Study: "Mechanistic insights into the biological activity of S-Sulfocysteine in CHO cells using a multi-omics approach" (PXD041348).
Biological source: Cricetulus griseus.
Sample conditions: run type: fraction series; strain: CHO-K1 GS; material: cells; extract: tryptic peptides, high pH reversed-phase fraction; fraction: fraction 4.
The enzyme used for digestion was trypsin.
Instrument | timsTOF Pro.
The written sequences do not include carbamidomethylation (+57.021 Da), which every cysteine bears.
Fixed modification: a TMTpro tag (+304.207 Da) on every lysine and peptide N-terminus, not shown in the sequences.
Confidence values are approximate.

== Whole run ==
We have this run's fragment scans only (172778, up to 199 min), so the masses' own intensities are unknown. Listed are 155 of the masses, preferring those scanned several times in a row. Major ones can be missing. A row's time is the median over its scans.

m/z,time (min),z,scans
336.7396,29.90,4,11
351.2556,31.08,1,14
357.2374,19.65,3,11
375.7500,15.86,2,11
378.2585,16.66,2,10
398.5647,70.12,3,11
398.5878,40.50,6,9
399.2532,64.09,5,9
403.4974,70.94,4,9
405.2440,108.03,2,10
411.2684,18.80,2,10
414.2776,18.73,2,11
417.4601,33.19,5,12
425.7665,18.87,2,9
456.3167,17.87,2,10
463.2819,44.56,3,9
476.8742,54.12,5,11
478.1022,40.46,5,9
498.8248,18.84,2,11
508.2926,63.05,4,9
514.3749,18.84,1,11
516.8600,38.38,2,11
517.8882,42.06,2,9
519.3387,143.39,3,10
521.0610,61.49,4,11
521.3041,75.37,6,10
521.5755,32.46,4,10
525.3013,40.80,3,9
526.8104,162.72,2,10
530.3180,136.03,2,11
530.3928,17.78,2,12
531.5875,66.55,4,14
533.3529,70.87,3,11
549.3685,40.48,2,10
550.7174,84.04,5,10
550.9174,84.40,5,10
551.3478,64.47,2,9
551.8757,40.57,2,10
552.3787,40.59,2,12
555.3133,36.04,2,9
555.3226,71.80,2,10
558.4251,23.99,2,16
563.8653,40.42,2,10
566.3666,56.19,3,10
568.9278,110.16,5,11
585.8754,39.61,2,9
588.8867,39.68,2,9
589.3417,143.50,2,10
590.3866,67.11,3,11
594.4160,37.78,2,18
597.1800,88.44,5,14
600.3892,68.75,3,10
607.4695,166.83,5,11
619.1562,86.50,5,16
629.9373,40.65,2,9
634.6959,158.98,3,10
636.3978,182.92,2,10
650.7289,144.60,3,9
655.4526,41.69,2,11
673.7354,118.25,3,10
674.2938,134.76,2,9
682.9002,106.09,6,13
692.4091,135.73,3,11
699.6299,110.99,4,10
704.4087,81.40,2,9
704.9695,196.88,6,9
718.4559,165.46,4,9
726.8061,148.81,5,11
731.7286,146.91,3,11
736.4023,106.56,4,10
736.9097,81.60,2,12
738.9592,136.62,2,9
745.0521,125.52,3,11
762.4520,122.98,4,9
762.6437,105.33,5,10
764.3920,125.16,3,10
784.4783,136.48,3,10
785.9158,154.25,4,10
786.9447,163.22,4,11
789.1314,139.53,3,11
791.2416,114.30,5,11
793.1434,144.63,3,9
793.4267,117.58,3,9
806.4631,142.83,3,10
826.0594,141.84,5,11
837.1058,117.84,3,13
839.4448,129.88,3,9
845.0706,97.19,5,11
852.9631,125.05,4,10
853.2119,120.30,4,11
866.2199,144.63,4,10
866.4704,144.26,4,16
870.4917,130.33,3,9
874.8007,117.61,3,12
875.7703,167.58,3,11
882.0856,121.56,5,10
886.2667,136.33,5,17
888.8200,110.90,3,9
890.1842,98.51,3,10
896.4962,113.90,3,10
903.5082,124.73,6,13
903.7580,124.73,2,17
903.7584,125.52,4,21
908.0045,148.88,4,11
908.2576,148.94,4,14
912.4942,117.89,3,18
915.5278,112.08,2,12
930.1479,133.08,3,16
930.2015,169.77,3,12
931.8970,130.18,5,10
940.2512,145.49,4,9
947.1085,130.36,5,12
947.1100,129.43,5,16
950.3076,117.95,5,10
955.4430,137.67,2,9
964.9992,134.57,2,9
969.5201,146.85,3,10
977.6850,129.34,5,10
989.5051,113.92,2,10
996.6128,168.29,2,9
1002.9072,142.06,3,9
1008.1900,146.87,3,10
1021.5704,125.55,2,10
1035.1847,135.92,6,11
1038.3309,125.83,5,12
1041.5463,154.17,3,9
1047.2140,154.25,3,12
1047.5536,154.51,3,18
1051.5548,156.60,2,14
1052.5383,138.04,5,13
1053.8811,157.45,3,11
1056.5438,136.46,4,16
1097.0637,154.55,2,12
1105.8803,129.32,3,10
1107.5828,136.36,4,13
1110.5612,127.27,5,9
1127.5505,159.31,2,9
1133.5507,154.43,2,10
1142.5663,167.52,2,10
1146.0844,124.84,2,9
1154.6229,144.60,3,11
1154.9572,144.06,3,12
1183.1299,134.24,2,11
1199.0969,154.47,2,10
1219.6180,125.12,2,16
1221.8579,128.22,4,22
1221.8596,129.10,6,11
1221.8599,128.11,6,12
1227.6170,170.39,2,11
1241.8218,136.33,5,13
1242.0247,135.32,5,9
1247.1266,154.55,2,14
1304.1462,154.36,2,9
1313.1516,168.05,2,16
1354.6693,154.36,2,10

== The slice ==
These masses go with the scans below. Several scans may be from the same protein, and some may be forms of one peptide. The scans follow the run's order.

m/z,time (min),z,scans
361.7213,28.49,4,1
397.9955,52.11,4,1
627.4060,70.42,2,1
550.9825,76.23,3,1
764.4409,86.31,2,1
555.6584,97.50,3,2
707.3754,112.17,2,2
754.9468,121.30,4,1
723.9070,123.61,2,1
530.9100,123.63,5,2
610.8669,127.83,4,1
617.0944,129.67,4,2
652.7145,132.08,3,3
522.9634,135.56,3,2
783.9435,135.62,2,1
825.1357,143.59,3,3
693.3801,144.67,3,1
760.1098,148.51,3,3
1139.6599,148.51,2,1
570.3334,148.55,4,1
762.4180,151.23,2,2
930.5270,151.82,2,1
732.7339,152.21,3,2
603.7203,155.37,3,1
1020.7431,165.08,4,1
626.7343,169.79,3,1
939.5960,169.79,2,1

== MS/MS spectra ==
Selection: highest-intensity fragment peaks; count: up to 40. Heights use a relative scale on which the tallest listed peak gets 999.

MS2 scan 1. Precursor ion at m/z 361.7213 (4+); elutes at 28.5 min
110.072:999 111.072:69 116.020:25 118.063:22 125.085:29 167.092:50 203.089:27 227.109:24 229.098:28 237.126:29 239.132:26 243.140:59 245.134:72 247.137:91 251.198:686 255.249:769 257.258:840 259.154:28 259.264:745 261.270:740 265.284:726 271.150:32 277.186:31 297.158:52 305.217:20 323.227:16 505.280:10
Peak identities: no ion series assigned
Likeliest peptide: no confident match

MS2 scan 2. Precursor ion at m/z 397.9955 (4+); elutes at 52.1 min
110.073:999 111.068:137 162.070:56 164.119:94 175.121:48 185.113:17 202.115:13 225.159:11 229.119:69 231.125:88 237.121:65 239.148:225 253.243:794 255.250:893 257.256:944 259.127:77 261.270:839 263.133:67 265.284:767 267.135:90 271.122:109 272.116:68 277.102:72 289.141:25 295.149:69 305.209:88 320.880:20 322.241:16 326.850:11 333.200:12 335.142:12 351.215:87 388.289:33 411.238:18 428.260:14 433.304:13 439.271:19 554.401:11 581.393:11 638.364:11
Peak identities: no ion series assigned
Likeliest peptide: no confident match

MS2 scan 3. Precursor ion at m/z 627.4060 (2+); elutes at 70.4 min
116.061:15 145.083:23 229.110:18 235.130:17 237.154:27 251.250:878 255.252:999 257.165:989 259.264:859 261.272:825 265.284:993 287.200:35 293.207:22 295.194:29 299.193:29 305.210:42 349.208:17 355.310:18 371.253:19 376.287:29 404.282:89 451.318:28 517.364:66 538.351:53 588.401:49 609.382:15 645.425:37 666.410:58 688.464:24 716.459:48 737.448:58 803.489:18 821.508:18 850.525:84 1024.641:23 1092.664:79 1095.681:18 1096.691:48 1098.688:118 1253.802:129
Peak identities: 376.287: a(1); 404.282: b(1); 451.318: y(1); 517.364: b(2); 538.351: y(2); 588.401: b(3); 609.382: y(3); 645.425: b(4); 666.410: y(4); 688.464: a(5); 716.459: b(5); 737.448: y(5); 803.489: b(6); 850.525: y(6); 1253.802: prec
Likeliest peptide: VIAGASK, probability 90%
Protein: Thyroid hormone receptor-associated protein 3 (Thrap3, A0A8C2LF43)

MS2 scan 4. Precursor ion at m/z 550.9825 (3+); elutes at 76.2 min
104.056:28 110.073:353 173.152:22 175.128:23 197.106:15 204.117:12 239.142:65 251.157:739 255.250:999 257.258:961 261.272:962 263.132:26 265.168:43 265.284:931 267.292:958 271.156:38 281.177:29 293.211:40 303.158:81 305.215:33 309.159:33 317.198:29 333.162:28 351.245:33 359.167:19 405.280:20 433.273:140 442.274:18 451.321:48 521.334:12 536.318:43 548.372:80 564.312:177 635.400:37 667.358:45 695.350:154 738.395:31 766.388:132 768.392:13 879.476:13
Peak identities: 110.073: H immonium; 305.215: tag ion; 405.280: a(1); 433.273: b(1); 451.321: y(1); 536.318: a(2); 548.372: y(2); 564.312: b(2); 635.400: y(3); 667.358: a(3); 695.350: b(3); 738.395: a(4); 766.388: b(4); 879.476: b(5)
Likeliest peptide: QMMAIHSPK, probability 99%
Protein: ATP synthase F(0) complex subunit a (MT-ATP6, P14413)

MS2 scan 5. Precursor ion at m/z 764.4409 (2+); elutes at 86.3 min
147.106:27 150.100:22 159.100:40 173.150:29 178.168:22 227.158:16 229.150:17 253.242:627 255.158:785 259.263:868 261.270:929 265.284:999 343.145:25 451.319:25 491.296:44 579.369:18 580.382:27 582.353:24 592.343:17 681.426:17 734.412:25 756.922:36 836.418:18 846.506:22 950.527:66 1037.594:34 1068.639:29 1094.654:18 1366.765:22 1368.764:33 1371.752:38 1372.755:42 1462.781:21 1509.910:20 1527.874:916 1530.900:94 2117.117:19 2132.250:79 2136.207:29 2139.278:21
Peak identities: 451.319: y(1); 491.296: b(1); 579.369: y(3); 836.418: b(6); 1037.594: y(9); 1527.874: prec
Likeliest peptide: WSGSGGLGAK, probability 55%
Protein: Calcium homeostasis endoplasmic reticulum protein isoform X3 (Cherp, A0A9J7H7E3), if the peptide is right

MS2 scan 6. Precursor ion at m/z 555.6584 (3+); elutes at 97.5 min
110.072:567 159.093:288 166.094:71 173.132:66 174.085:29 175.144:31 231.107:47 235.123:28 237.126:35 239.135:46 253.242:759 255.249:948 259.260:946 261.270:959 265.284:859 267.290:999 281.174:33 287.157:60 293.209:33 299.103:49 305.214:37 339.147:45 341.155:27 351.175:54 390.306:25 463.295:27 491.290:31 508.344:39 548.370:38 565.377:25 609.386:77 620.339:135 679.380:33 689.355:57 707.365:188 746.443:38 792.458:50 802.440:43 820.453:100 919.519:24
Peak identities: 110.072: H immonium; 159.093: W immonium; 305.214: tag ion; 463.295: a(1); 491.290: b(1); 508.344: y(2); 609.386: y(3); 620.339: b(2); 679.380: a(3); 689.355: b(3)-18; 707.365: b(3); 746.443: y(4); 792.458: a(4); 802.440: b(4)-18; 820.453: b(4); 919.519: b(5)
Likeliest peptide: WESLVHTGK, probability 99%
Protein: Thyroid hormone receptor-associated protein 3 (Thrap3, A0A8C2LF43)

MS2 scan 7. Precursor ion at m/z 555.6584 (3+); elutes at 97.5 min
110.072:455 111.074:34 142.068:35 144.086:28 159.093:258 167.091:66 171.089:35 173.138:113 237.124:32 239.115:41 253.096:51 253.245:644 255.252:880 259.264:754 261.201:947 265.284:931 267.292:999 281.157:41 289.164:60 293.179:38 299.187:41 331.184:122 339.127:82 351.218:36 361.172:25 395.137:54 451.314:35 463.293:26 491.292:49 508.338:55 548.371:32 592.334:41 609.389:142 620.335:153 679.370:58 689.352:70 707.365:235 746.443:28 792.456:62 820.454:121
The same precursor as scan 6 and at about the same time. The peaks in common include that scan's b(1), b(2), b(3), b(4), y(2), y(3) and y(4).
Peak identities: 110.072: H immonium; 111.074: H immonium isotope; 159.093: W immonium; 451.314: y(1); 463.293: a(1); 491.292: b(1); 508.338: y(2); 592.334: a(2); 609.389: y(3); 620.335: b(2); 679.370: a(3); 689.352: b(3)-18; 707.365: b(3); 746.443: y(4); 792.456: a(4); 820.454: b(4)
Likeliest peptide: WESLVHTGK, probability 99%
Protein: Thyroid hormone receptor-associated protein 3 (Thrap3, A0A8C2LF43)

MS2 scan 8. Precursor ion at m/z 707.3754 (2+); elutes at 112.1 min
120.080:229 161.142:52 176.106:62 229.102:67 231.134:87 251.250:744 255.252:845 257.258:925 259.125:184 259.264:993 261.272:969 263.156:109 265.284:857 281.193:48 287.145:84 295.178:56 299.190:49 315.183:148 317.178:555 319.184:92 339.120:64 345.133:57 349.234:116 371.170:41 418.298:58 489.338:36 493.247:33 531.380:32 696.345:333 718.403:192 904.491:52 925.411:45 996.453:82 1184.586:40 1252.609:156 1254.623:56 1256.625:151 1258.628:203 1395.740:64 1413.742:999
Peak identities: 120.080: F immonium; 418.298: b(1); 489.338: b(2); 493.247: y(4)-17; 696.345: y(5); 718.403: b(5); 904.491: b(6); 925.411: y(8); 996.453: y(9); 1413.742: prec
Likeliest peptide: LAGGDWFTSR, probability 90%
Protein: Serine/threonine-protein phosphatase 2A 65 kDa regulatory subunit A alpha isoform isoform X2 (Ppp2r1a, A0A3L7IA09)

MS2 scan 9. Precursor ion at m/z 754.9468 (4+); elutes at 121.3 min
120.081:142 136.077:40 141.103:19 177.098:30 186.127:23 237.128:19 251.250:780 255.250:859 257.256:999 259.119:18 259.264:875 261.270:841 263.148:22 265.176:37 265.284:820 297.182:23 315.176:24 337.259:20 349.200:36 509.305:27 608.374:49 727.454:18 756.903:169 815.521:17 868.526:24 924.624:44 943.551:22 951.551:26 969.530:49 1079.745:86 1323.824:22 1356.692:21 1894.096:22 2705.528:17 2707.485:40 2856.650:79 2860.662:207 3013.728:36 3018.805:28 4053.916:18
Peak identities: 120.081: F immonium; 136.077: Y immonium; 509.305: b(2); 608.374: b(3); 868.526: b(5); 969.530: b(11)(2+); 1079.745: y(4); 1323.824: y(6)
Likeliest peptide: GFVFITYKEEDPVKK, probability 90%
Protein: Heterogeneous nuclear ribonucleoprotein A/B (Hnrnpab, A0A8C2LKX7)

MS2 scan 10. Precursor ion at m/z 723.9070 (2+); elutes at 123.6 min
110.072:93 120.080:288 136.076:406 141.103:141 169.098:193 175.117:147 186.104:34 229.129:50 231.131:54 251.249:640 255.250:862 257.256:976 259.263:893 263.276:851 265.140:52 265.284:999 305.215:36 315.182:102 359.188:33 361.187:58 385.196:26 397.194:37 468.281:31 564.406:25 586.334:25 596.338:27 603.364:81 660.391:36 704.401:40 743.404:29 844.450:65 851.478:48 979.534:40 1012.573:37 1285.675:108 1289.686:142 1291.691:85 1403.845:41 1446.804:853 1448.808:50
Peak identities: 120.080: F immonium; 136.076: Y immonium; 175.117: y(1); 305.215: tag ion; 468.281: b(1); 586.334: y(5)-17; 596.338: b(2); 603.364: y(5); 704.401: y(6); 743.404: b(3); 844.450: b(4); 851.478: y(7); 979.534: y(8); 1446.804: prec
Likeliest peptide: YQFTPAFLR, probability 90%
Protein: Protein unc-119 homolog B isoform X2 (Unc119b, A0A8C2N1T9)

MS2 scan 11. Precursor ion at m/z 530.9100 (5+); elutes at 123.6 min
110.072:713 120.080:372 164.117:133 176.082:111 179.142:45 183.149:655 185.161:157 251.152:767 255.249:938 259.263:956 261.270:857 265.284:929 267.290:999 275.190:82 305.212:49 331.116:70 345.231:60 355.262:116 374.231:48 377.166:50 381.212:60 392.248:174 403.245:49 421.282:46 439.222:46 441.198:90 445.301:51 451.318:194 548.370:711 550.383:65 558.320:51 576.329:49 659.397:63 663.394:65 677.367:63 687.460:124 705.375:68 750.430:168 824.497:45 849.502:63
Peak identities: 110.072: H immonium; 120.080: F immonium; 305.212: tag ion; 392.248: b(1); 451.318: y(1); 550.383: y(2); 558.320: b(3)-18; 576.329: b(3); 687.460: y(3); 705.375: b(4); 824.497: y(4)
Likeliest peptide: SPSELFAQHIVTIVHHVK, probability 90%
Protein: Thyroid hormone receptor-associated protein 3 (Thrap3, A0A8C2LF43)

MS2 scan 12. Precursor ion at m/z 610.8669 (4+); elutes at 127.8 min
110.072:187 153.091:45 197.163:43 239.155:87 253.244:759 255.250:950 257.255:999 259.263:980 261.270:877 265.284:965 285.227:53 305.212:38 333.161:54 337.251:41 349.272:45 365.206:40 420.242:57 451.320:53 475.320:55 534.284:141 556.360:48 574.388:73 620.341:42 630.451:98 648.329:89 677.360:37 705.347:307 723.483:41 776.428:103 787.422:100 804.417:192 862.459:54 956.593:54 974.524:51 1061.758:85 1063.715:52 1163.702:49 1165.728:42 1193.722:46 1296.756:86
Peak identities: 305.212: tag ion; 420.242: b(1); 451.320: y(1); 534.284: b(2); 556.360: y(4)(2+); 648.329: b(3); 705.347: b(4); 804.417: b(5); 974.524: b(7)
Likeliest peptide: DNNGVIGLLEPMKK, probability 90%
Protein: Regulator of chromosome condensation (Rcc1, A0A9J7JUE9)

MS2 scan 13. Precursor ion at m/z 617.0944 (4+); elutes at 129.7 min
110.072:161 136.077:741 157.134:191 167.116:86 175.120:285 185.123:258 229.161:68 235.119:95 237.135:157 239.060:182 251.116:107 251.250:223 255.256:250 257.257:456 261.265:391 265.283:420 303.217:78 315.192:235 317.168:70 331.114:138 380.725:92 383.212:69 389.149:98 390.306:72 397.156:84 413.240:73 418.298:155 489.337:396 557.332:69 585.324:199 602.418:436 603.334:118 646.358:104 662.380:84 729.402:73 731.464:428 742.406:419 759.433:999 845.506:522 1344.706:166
Peak identities: 110.072: H immonium; 136.077: Y immonium; 175.120: y(1); 235.119: int. PH; 390.306: a(1); 418.298: b(1); 489.337: b(2); 585.324: int. PPRPH; 602.418: b(3); 662.380: y(5); 729.402: y(13)(2+); 731.464: b(4); 742.406: y(6)-17; 759.433: y(6); 845.506: b(5); 1344.706: y(12)
Likeliest peptide: IALENYLAALQSDPPRPHR, probability 99%
Protein: Amyloid beta precursor like protein 2 (Aplp2, A0A9J7JNS8)

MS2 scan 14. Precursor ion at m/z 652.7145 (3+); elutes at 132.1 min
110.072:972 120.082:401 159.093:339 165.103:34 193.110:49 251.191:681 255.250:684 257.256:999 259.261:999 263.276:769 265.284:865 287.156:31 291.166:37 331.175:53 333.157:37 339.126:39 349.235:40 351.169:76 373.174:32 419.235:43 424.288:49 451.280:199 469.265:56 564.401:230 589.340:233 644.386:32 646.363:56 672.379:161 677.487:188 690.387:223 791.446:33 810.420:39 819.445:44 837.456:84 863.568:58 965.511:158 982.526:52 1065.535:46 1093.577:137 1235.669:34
Peak identities: 110.072: H immonium; 120.082: F immonium; 159.093: W immonium; 419.235: b(4)(2+); 424.288: a(1); 564.401: y(2); 589.340: b(2); 672.379: b(3)-18; 677.487: y(3); 690.387: b(3); 819.445: b(4)-18; 837.456: b(4); 863.568: y(4); 965.511: b(5); 1093.577: b(6)
Likeliest peptide: FHTFQQWLIK, probability 99%
Protein: ATP synthase F(0) complex subunit a (MT-ATP6, P14413)

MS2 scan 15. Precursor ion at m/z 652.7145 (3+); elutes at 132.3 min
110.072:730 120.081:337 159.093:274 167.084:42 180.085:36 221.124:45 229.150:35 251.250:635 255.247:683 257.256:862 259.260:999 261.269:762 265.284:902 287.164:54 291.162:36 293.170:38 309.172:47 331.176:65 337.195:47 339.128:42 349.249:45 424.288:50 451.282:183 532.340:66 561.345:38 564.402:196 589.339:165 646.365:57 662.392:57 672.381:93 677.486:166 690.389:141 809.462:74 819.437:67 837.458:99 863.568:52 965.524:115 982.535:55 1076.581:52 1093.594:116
The same precursor as scan 14 and at about the same time. Shared peaks include that scan's b(2), b(3), b(4), b(5), b(6), y(2), y(3) and y(4).
Peak identities: 110.072: H immonium; 120.081: F immonium; 159.093: W immonium; 424.288: a(1); 561.345: a(2); 564.402: y(2); 589.339: b(2); 662.392: a(3); 672.381: b(3)-18; 677.486: y(3); 690.389: b(3); 809.462: a(4); 819.437: b(4)-18; 837.458: b(4); 863.568: y(4); 965.524: b(5); 1093.594: b(6)
Likeliest peptide: FHTFQQWLIK, probability 99%
Protein: ATP synthase F(0) complex subunit a (MT-ATP6, P14413)

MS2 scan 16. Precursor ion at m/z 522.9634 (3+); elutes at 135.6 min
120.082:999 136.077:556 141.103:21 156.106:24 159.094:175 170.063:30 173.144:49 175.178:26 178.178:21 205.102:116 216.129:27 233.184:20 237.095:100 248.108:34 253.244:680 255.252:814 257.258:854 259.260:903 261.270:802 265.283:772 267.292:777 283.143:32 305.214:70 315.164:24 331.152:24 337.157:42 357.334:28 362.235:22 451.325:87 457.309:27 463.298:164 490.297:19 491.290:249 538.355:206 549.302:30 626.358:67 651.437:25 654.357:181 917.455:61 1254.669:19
Peak identities: 120.082: F immonium; 136.077: Y immonium; 159.094: W immonium; 305.214: tag ion; 451.325: y(1); 463.298: a(1); 491.290: b(1); 538.355: y(2); 626.358: a(2); 651.437: y(3); 654.357: b(2)
Likeliest peptide: WYFDLSK, probability 99%
Protein: Amyloid beta precursor like protein 2 (Aplp2, A0A9J7JNS8)

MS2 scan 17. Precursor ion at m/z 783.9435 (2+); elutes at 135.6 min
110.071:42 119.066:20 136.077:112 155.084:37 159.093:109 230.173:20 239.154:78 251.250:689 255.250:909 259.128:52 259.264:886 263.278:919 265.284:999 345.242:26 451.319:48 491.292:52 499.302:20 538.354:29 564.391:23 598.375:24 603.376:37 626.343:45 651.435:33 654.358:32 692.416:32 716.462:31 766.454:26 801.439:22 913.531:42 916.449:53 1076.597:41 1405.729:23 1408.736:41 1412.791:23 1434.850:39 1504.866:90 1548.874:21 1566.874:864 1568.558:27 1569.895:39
The same neutral mass as scan 16, in a different charge state and at about the same time. Recurring here: that scan's b(1), b(2), y(1), y(2) and y(3).
Peak identities: 136.077: Y immonium; 159.093: W immonium; 451.319: y(1); 491.292: b(1); 538.354: y(2); 651.435: y(3); 654.358: b(2); 766.454: y(4); 913.531: y(5); 916.449: b(4); 1076.597: y(6); 1566.874: prec
Likeliest peptide: WYFDLSK, probability 90%
Protein: Amyloid beta precursor like protein 2 (Aplp2, A0A9J7JNS8)

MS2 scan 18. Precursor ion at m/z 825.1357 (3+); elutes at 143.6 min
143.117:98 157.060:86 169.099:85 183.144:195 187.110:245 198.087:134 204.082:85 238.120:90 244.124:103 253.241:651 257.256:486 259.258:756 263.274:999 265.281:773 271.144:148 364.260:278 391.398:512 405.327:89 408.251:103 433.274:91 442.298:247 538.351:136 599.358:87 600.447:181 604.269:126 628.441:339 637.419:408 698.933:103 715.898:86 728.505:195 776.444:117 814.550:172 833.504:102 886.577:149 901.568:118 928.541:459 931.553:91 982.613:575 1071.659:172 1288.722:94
Peak identities: 538.351: y(2); 628.441: b(3); 637.419: y(3); 901.568: b(6); 928.541: y(6); 1288.722: b(10)
Likeliest peptide: LPIVSSVACGASVGYAVSK, probability 90%
Protein: Regulator of chromosome condensation (Rcc1, A0A9J7JUE9)

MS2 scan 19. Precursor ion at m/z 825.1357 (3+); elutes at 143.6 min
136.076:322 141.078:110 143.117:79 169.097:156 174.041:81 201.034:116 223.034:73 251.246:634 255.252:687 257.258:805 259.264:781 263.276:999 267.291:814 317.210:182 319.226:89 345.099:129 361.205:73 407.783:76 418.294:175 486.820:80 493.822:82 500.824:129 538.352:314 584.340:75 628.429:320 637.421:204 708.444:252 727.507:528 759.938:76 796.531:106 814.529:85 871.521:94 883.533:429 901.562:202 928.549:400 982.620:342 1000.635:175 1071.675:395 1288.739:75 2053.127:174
Same precursor as scan 18 and at about the same time. The peaks in common include scan 18's b(3), b(6), b(10), y(2), y(3) and y(6).
Peak identities: 136.076: Y immonium; 418.294: b(1); 538.352: y(2); 584.340: y(9)-18(2+); 628.429: b(3); 637.421: y(3); 708.444: y(4); 727.507: b(4); 796.531: b(5)-18; 814.529: b(5); 871.521: y(5); 901.562: b(6); 928.549: y(6); 982.620: b(7)-18; 1000.635: b(7); 1071.675: b(8); 1288.739: b(10)
Likeliest peptide: LPIVSSVACGASVGYAVSK, probability 99%
Protein: Regulator of chromosome condensation (Rcc1, A0A9J7JUE9)

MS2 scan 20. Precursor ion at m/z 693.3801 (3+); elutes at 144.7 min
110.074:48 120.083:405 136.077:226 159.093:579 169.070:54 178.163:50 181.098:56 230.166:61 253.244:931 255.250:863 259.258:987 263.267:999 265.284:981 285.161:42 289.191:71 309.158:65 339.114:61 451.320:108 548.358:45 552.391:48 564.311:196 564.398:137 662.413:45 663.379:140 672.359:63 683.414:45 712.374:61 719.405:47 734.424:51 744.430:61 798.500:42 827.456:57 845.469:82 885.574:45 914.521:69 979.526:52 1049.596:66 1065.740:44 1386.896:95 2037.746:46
Peak identities: 120.083: F immonium; 159.093: W immonium; 451.320: y(1); 564.311: b(3); 564.398: y(2); 663.379: b(4); 734.424: b(5); 798.500: y(4); 979.526: b(8)
Likeliest peptide: GMAVATGSWDSFLK, probability 90%
Protein: Guanine nucleotide-binding protein G(I)/G(S)/G(T) subunit beta-1 (GNB1, Q6TMK6)

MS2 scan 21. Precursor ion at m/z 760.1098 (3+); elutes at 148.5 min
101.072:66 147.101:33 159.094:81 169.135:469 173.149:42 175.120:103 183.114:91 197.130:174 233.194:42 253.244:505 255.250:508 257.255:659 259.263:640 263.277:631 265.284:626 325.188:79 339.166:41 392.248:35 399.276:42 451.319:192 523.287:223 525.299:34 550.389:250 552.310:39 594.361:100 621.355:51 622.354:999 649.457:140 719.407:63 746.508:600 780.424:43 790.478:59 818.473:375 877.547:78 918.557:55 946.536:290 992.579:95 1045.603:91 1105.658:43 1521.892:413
Peak identities: 101.072: Q immonium; 325.188: int. PVQ; 392.248: b(1); 451.319: y(1); 523.287: b(2); 550.389: y(2); 552.310: int. PVQVQ; 594.361: a(3); 622.354: b(3); 649.457: y(3); 719.407: b(4); 746.508: y(4); 790.478: a(5); 818.473: b(5); 877.547: y(5); 946.536: b(6); 992.579: y(6); 1045.603: b(7); 1105.658: y(7)
Likeliest peptide: SMVPVQVQLDMPVVK, probability 99%
Protein: Regulator of chromosome condensation (Rcc1, A0A9J7JUE9)

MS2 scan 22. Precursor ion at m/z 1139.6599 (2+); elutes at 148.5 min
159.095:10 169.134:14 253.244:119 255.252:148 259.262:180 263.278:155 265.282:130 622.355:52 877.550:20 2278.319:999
Peak identities: 622.355: b(3); 877.550: y(5); 2278.319: prec
Likeliest peptide: SMVPVQVQLDMPVVK, probability 60%
Protein: Regulator of chromosome condensation (Rcc1, A0A9J7JUE9), if the peptide is right

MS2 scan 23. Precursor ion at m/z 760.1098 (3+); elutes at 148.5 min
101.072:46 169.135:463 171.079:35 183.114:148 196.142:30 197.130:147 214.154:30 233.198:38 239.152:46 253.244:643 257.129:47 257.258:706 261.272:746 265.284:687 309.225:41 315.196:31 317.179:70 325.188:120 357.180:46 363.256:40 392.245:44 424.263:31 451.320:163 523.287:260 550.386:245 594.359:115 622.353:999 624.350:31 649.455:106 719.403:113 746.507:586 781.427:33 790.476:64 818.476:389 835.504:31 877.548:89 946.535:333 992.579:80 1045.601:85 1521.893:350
The same precursor as scan 21 and at about the same time. Recurring here: scan 21's b(6), b(7), y(1), y(2), y(3), y(4), y(5) and y(6).
Peak identities: 101.072: Q immonium; 169.135: int. VP-28; 197.130: int. VP; 325.188: int. PVQ; 392.245: b(1); 451.320: y(1); 523.287: b(2); 550.386: y(2); 594.359: a(3); 622.353: b(3); 649.455: y(3); 719.403: b(4); 746.507: y(4); 790.476: a(5); 818.476: b(5); 877.548: y(5); 946.535: b(6); 992.579: y(6); 1045.601: b(7)
Likeliest peptide: SMVPVQVQLDMPVVK, probability 99%
Protein: Regulator of chromosome condensation (Rcc1, A0A9J7JUE9)

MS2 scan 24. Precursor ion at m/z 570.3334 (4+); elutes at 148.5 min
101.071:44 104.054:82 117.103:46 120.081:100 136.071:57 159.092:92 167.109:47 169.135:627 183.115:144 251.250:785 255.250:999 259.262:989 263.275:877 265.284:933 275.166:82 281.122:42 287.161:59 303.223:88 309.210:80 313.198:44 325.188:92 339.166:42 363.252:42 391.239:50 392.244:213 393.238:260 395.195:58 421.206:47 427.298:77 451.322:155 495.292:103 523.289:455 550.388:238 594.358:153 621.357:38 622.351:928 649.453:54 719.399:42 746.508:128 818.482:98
Same neutral mass as scan 21, at another charge and at about the same time. The peaks in common include that scan's b(2), b(3), b(4), b(5), y(1), y(2), y(3) and y(4).
Peak identities: 101.071: Q immonium; 104.054: M immonium; 325.188: int. PVQ; 392.244: b(1); 451.322: y(1); 495.292: a(2); 523.289: b(2); 550.388: y(2); 594.358: a(3); 622.351: b(3); 649.453: y(3); 719.399: b(4); 746.508: y(4); 818.482: b(5)
Likeliest peptide: SMVPVQVQLDMPVVK, probability 99%
Protein: Regulator of chromosome condensation (Rcc1, A0A9J7JUE9)

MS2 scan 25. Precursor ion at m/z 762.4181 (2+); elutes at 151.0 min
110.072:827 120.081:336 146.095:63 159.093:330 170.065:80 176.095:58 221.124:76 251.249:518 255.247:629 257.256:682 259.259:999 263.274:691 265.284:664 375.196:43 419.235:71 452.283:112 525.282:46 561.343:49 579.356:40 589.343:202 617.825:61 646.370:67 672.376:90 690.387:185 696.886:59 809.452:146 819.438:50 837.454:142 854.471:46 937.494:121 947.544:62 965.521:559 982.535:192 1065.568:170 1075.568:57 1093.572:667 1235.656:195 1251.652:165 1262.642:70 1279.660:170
Relative to scan 14, the neutral mass is about 432.30 Da lighter. Recurring here: that scan's b(2), b(3), b(4), b(4)(2+), b(5) and b(6).
Peak identities: 110.072: H immonium; 120.081: F immonium; 159.093: W immonium; 419.235: b(4)(2+); 452.283: b(1); 561.343: a(2); 589.343: b(2); 672.376: b(3)-18; 690.387: b(3); 696.886: b(8)(2+); 819.438: b(4)-18; 837.454: b(4); 965.521: b(5); 1075.568: b(6)-18; 1093.572: b(6); 1262.642: b(7)-17; 1279.660: b(7)
Likeliest peptide: FHTFQQWLI, probability 99%
Protein: ATP synthase F(0) complex subunit a (MT-ATP6, P14413)

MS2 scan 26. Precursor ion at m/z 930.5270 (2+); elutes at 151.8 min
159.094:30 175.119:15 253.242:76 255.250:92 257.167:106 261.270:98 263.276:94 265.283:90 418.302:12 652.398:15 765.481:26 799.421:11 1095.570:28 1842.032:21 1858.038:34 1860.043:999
Peak identities: 159.094: W immonium; 175.119: y(1); 418.302: b(1); 652.398: b(3); 765.481: b(4); 799.421: y(6); 1095.570: y(9); 1860.043: prec
Likeliest peptide: LFSLPAQPLWNNR, probability 90%
Protein: Double-strand-break repair protein rad21-like (I79_003557, G3H0A3)

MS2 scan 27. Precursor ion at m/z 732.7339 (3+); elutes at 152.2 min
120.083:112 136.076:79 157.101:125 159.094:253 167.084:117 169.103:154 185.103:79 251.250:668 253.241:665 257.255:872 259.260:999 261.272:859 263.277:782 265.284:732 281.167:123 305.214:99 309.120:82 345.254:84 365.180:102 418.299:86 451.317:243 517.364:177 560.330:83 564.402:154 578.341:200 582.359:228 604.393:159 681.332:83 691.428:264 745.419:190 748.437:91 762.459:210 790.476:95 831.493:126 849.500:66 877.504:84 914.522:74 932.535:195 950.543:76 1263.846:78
Peak identities: 136.076: Y immonium; 305.214: tag ion; 451.317: y(1); 560.330: b(3)-18; 578.341: b(3); 582.359: y(2); 691.428: b(4); 745.419: y(3); 762.459: b(5); 831.493: b(6)-18; 849.500: b(6); 932.535: b(7)-18; 950.543: b(7)
Likeliest peptide: ATTLASTLMEQYMK, probability 99%
Protein: Ras GTPase-activating protein 1 (H671_2g5541, A0A061IJ42)

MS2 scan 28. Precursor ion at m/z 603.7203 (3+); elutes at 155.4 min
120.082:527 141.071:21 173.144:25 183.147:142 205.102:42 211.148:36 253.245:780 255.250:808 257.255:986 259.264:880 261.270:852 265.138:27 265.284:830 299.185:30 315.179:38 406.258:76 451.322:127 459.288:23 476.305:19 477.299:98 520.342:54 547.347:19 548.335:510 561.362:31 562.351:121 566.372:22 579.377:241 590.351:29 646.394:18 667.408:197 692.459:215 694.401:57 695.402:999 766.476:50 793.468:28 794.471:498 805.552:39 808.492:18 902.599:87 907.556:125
Peak identities: 120.082: F immonium; 406.258: b(1); 451.322: y(1); 459.288: b(2)-18; 477.299: b(2); 520.342: a(3); 548.335: b(3); 562.351: y(2)-17; 579.377: y(2); 667.408: a(4); 692.459: y(3); 695.402: b(4); 766.476: a(5); 794.471: b(5); 805.552: y(4); 902.599: y(5); 907.556: b(6)
Likeliest peptide: TAAFVLPILQK, probability 99%
Protein: Probable ATP-dependent RNA helicase DDX49 (Ddx49, G3H484)

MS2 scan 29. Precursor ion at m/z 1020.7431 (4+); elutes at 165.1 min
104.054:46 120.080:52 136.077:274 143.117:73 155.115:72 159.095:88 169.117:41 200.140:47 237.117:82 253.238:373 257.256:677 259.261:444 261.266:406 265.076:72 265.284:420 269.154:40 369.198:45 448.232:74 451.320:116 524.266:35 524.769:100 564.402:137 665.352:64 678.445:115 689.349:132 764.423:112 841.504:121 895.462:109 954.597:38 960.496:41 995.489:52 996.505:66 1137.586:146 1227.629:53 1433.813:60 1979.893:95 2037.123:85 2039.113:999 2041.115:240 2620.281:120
Peak identities: 104.054: M immonium; 136.077: Y immonium; 451.320: y(1); 564.402: y(2); 665.352: b(3); 678.445: y(3); 764.423: b(4); 841.504: y(4); 895.462: b(5); 954.597: y(5); 996.505: b(6); 1979.893: b(15)
Likeliest peptide: SSWVMTCAYAPSGNYVACGGLDNICSIYNLK, probability 90%
Protein: Guanine nucleotide-binding protein G(I)/G(S)/G(T) subunit beta-1 (GNB1, Q6TMK6)

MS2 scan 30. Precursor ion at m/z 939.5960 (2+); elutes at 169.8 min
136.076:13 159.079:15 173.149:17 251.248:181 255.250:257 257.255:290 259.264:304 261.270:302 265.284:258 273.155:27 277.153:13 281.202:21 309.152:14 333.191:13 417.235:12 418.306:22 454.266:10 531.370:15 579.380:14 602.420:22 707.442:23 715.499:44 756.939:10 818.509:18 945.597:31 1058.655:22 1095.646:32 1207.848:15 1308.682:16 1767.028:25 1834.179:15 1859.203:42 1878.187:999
Peak identities: 418.306: b(1); 579.380: y(2); 602.420: b(3); 707.442: y(3); 715.499: b(4); 945.597: b(6); 1878.187: prec
Likeliest peptide: LLAITELLQQK, probability 90%
Protein: Ras GTPase-activating protein 1 (H671_2g5541, A0A061IJ42)

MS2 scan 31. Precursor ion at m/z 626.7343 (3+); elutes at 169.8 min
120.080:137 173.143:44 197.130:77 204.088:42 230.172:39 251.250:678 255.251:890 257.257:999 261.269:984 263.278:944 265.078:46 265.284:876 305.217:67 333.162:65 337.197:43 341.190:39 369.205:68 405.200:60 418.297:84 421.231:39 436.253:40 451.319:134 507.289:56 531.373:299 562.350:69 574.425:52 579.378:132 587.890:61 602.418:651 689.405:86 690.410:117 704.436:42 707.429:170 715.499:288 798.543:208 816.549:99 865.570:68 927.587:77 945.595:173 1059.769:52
The same neutral mass as scan 30, at another charge and at about the same time. Shared peaks include scan 30's b(1), b(3), b(4), b(6), y(2) and y(3).
Peak identities: 418.297: b(1); 451.319: y(1); 562.350: y(2)-17; 574.425: a(3); 579.378: y(2); 602.418: b(3); 690.410: y(3)-17; 707.429: y(3); 715.499: b(4); 798.543: b(5)-18; 816.549: b(5); 927.587: b(6)-18; 945.595: b(6)
Likeliest peptide: LLAITELLQQK, probability 99%
Protein: Ras GTPase-activating protein 1 (H671_2g5541, A0A061IJ42)

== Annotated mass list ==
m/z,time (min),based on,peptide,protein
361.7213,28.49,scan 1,unknown,-
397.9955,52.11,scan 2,unknown,-
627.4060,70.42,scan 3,VIAGASK,Thrap3
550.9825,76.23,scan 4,QMMAIHSPK,MT-ATP6
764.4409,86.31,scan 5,WSGSGGLGAK (uncertain),"Cherp, if the peptide is right"
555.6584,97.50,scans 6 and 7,WESLVHTGK,Thrap3
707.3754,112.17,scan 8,LAGGDWFTSR,Ppp2r1a
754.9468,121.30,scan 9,GFVFITYKEEDPVKK,Hnrnpab
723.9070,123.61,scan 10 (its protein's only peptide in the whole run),YQFTPAFLR,Unc119b (rests on one peptide)
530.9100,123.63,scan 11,SPSELFAQHIVTIVHHVK,Thrap3
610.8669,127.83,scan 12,DNNGVIGLLEPMKK,Rcc1
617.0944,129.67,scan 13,IALENYLAALQSDPPRPHR,Aplp2
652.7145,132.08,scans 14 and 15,FHTFQQWLIK,MT-ATP6
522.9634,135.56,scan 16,WYFDLSK,Aplp2
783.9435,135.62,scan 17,WYFDLSK,Aplp2
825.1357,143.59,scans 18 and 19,LPIVSSVACGASVGYAVSK,Rcc1
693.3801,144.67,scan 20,GMAVATGSWDSFLK,GNB1
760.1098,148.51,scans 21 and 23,SMVPVQVQLDMPVVK,Rcc1
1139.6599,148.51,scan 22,SMVPVQVQLDMPVVK (uncertain),"Rcc1, if the peptide is right"
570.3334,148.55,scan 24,SMVPVQVQLDMPVVK,Rcc1
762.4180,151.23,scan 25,FHTFQQWLI,MT-ATP6
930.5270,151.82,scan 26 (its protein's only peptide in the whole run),LFSLPAQPLWNNR,Double-strand-break repair protein rad21-like (G3H0A3) (rests on one peptide)
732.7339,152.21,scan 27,ATTLASTLMEQYMK,Ras GTPase-activating protein 1 (A0A061IJ42)
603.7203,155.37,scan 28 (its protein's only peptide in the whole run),TAAFVLPILQK,Ddx49 (rests on one peptide)
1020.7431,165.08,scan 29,SSWVMTCAYAPSGNYVACGGLDNICSIYNLK,GNB1
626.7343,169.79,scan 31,LLAITELLQQK,Ras GTPase-activating protein 1 (A0A061IJ42)
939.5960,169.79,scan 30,LLAITELLQQK,Ras GTPase-activating protein 1 (A0A061IJ42)

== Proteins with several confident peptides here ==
- Scans 3, 6, 7 and 11: 3 peptides of Thyroid hormone receptor-associated protein 3 (Thrap3, A0A8C2LF43). These scans cover residues 453-459, 469-477 and 620-637 of its 952 residues.
- Scans 4, 14, 15 and 25: 3 peptides of ATP synthase F(0) complex subunit a (MT-ATP6, P14413). These scans cover residues 42-51 and 56-64 of its 226 residues.
- Scans 12, 18, 19, 21, 23 and 24: 3 peptides of Regulator of chromosome condensation (Rcc1, A0A9J7JUE9). These scans cover residues 194-222 and 390-408 of its 467 residues. Scan 22 may belong here too.
- Scans 13, 16 and 17: 2 peptides of Amyloid beta precursor like protein 2 (Aplp2, A0A9J7JNS8). These scans cover residues 353-359 and 497-515 of its 790 residues.
- Scans 20 and 29: 2 peptides of Guanine nucleotide-binding protein G(I)/G(S)/G(T) subunit beta-1 (GNB1, Q6TMK6). These scans cover residues 97-127 and 324-337 of its 340 residues.
- Scans 27, 30 and 31: 2 peptides of Ras GTPase-activating protein 1 (H671_2g5541, A0A061IJ42). These scans cover residues 815-828 and 1051-1061 of its 1072 residues.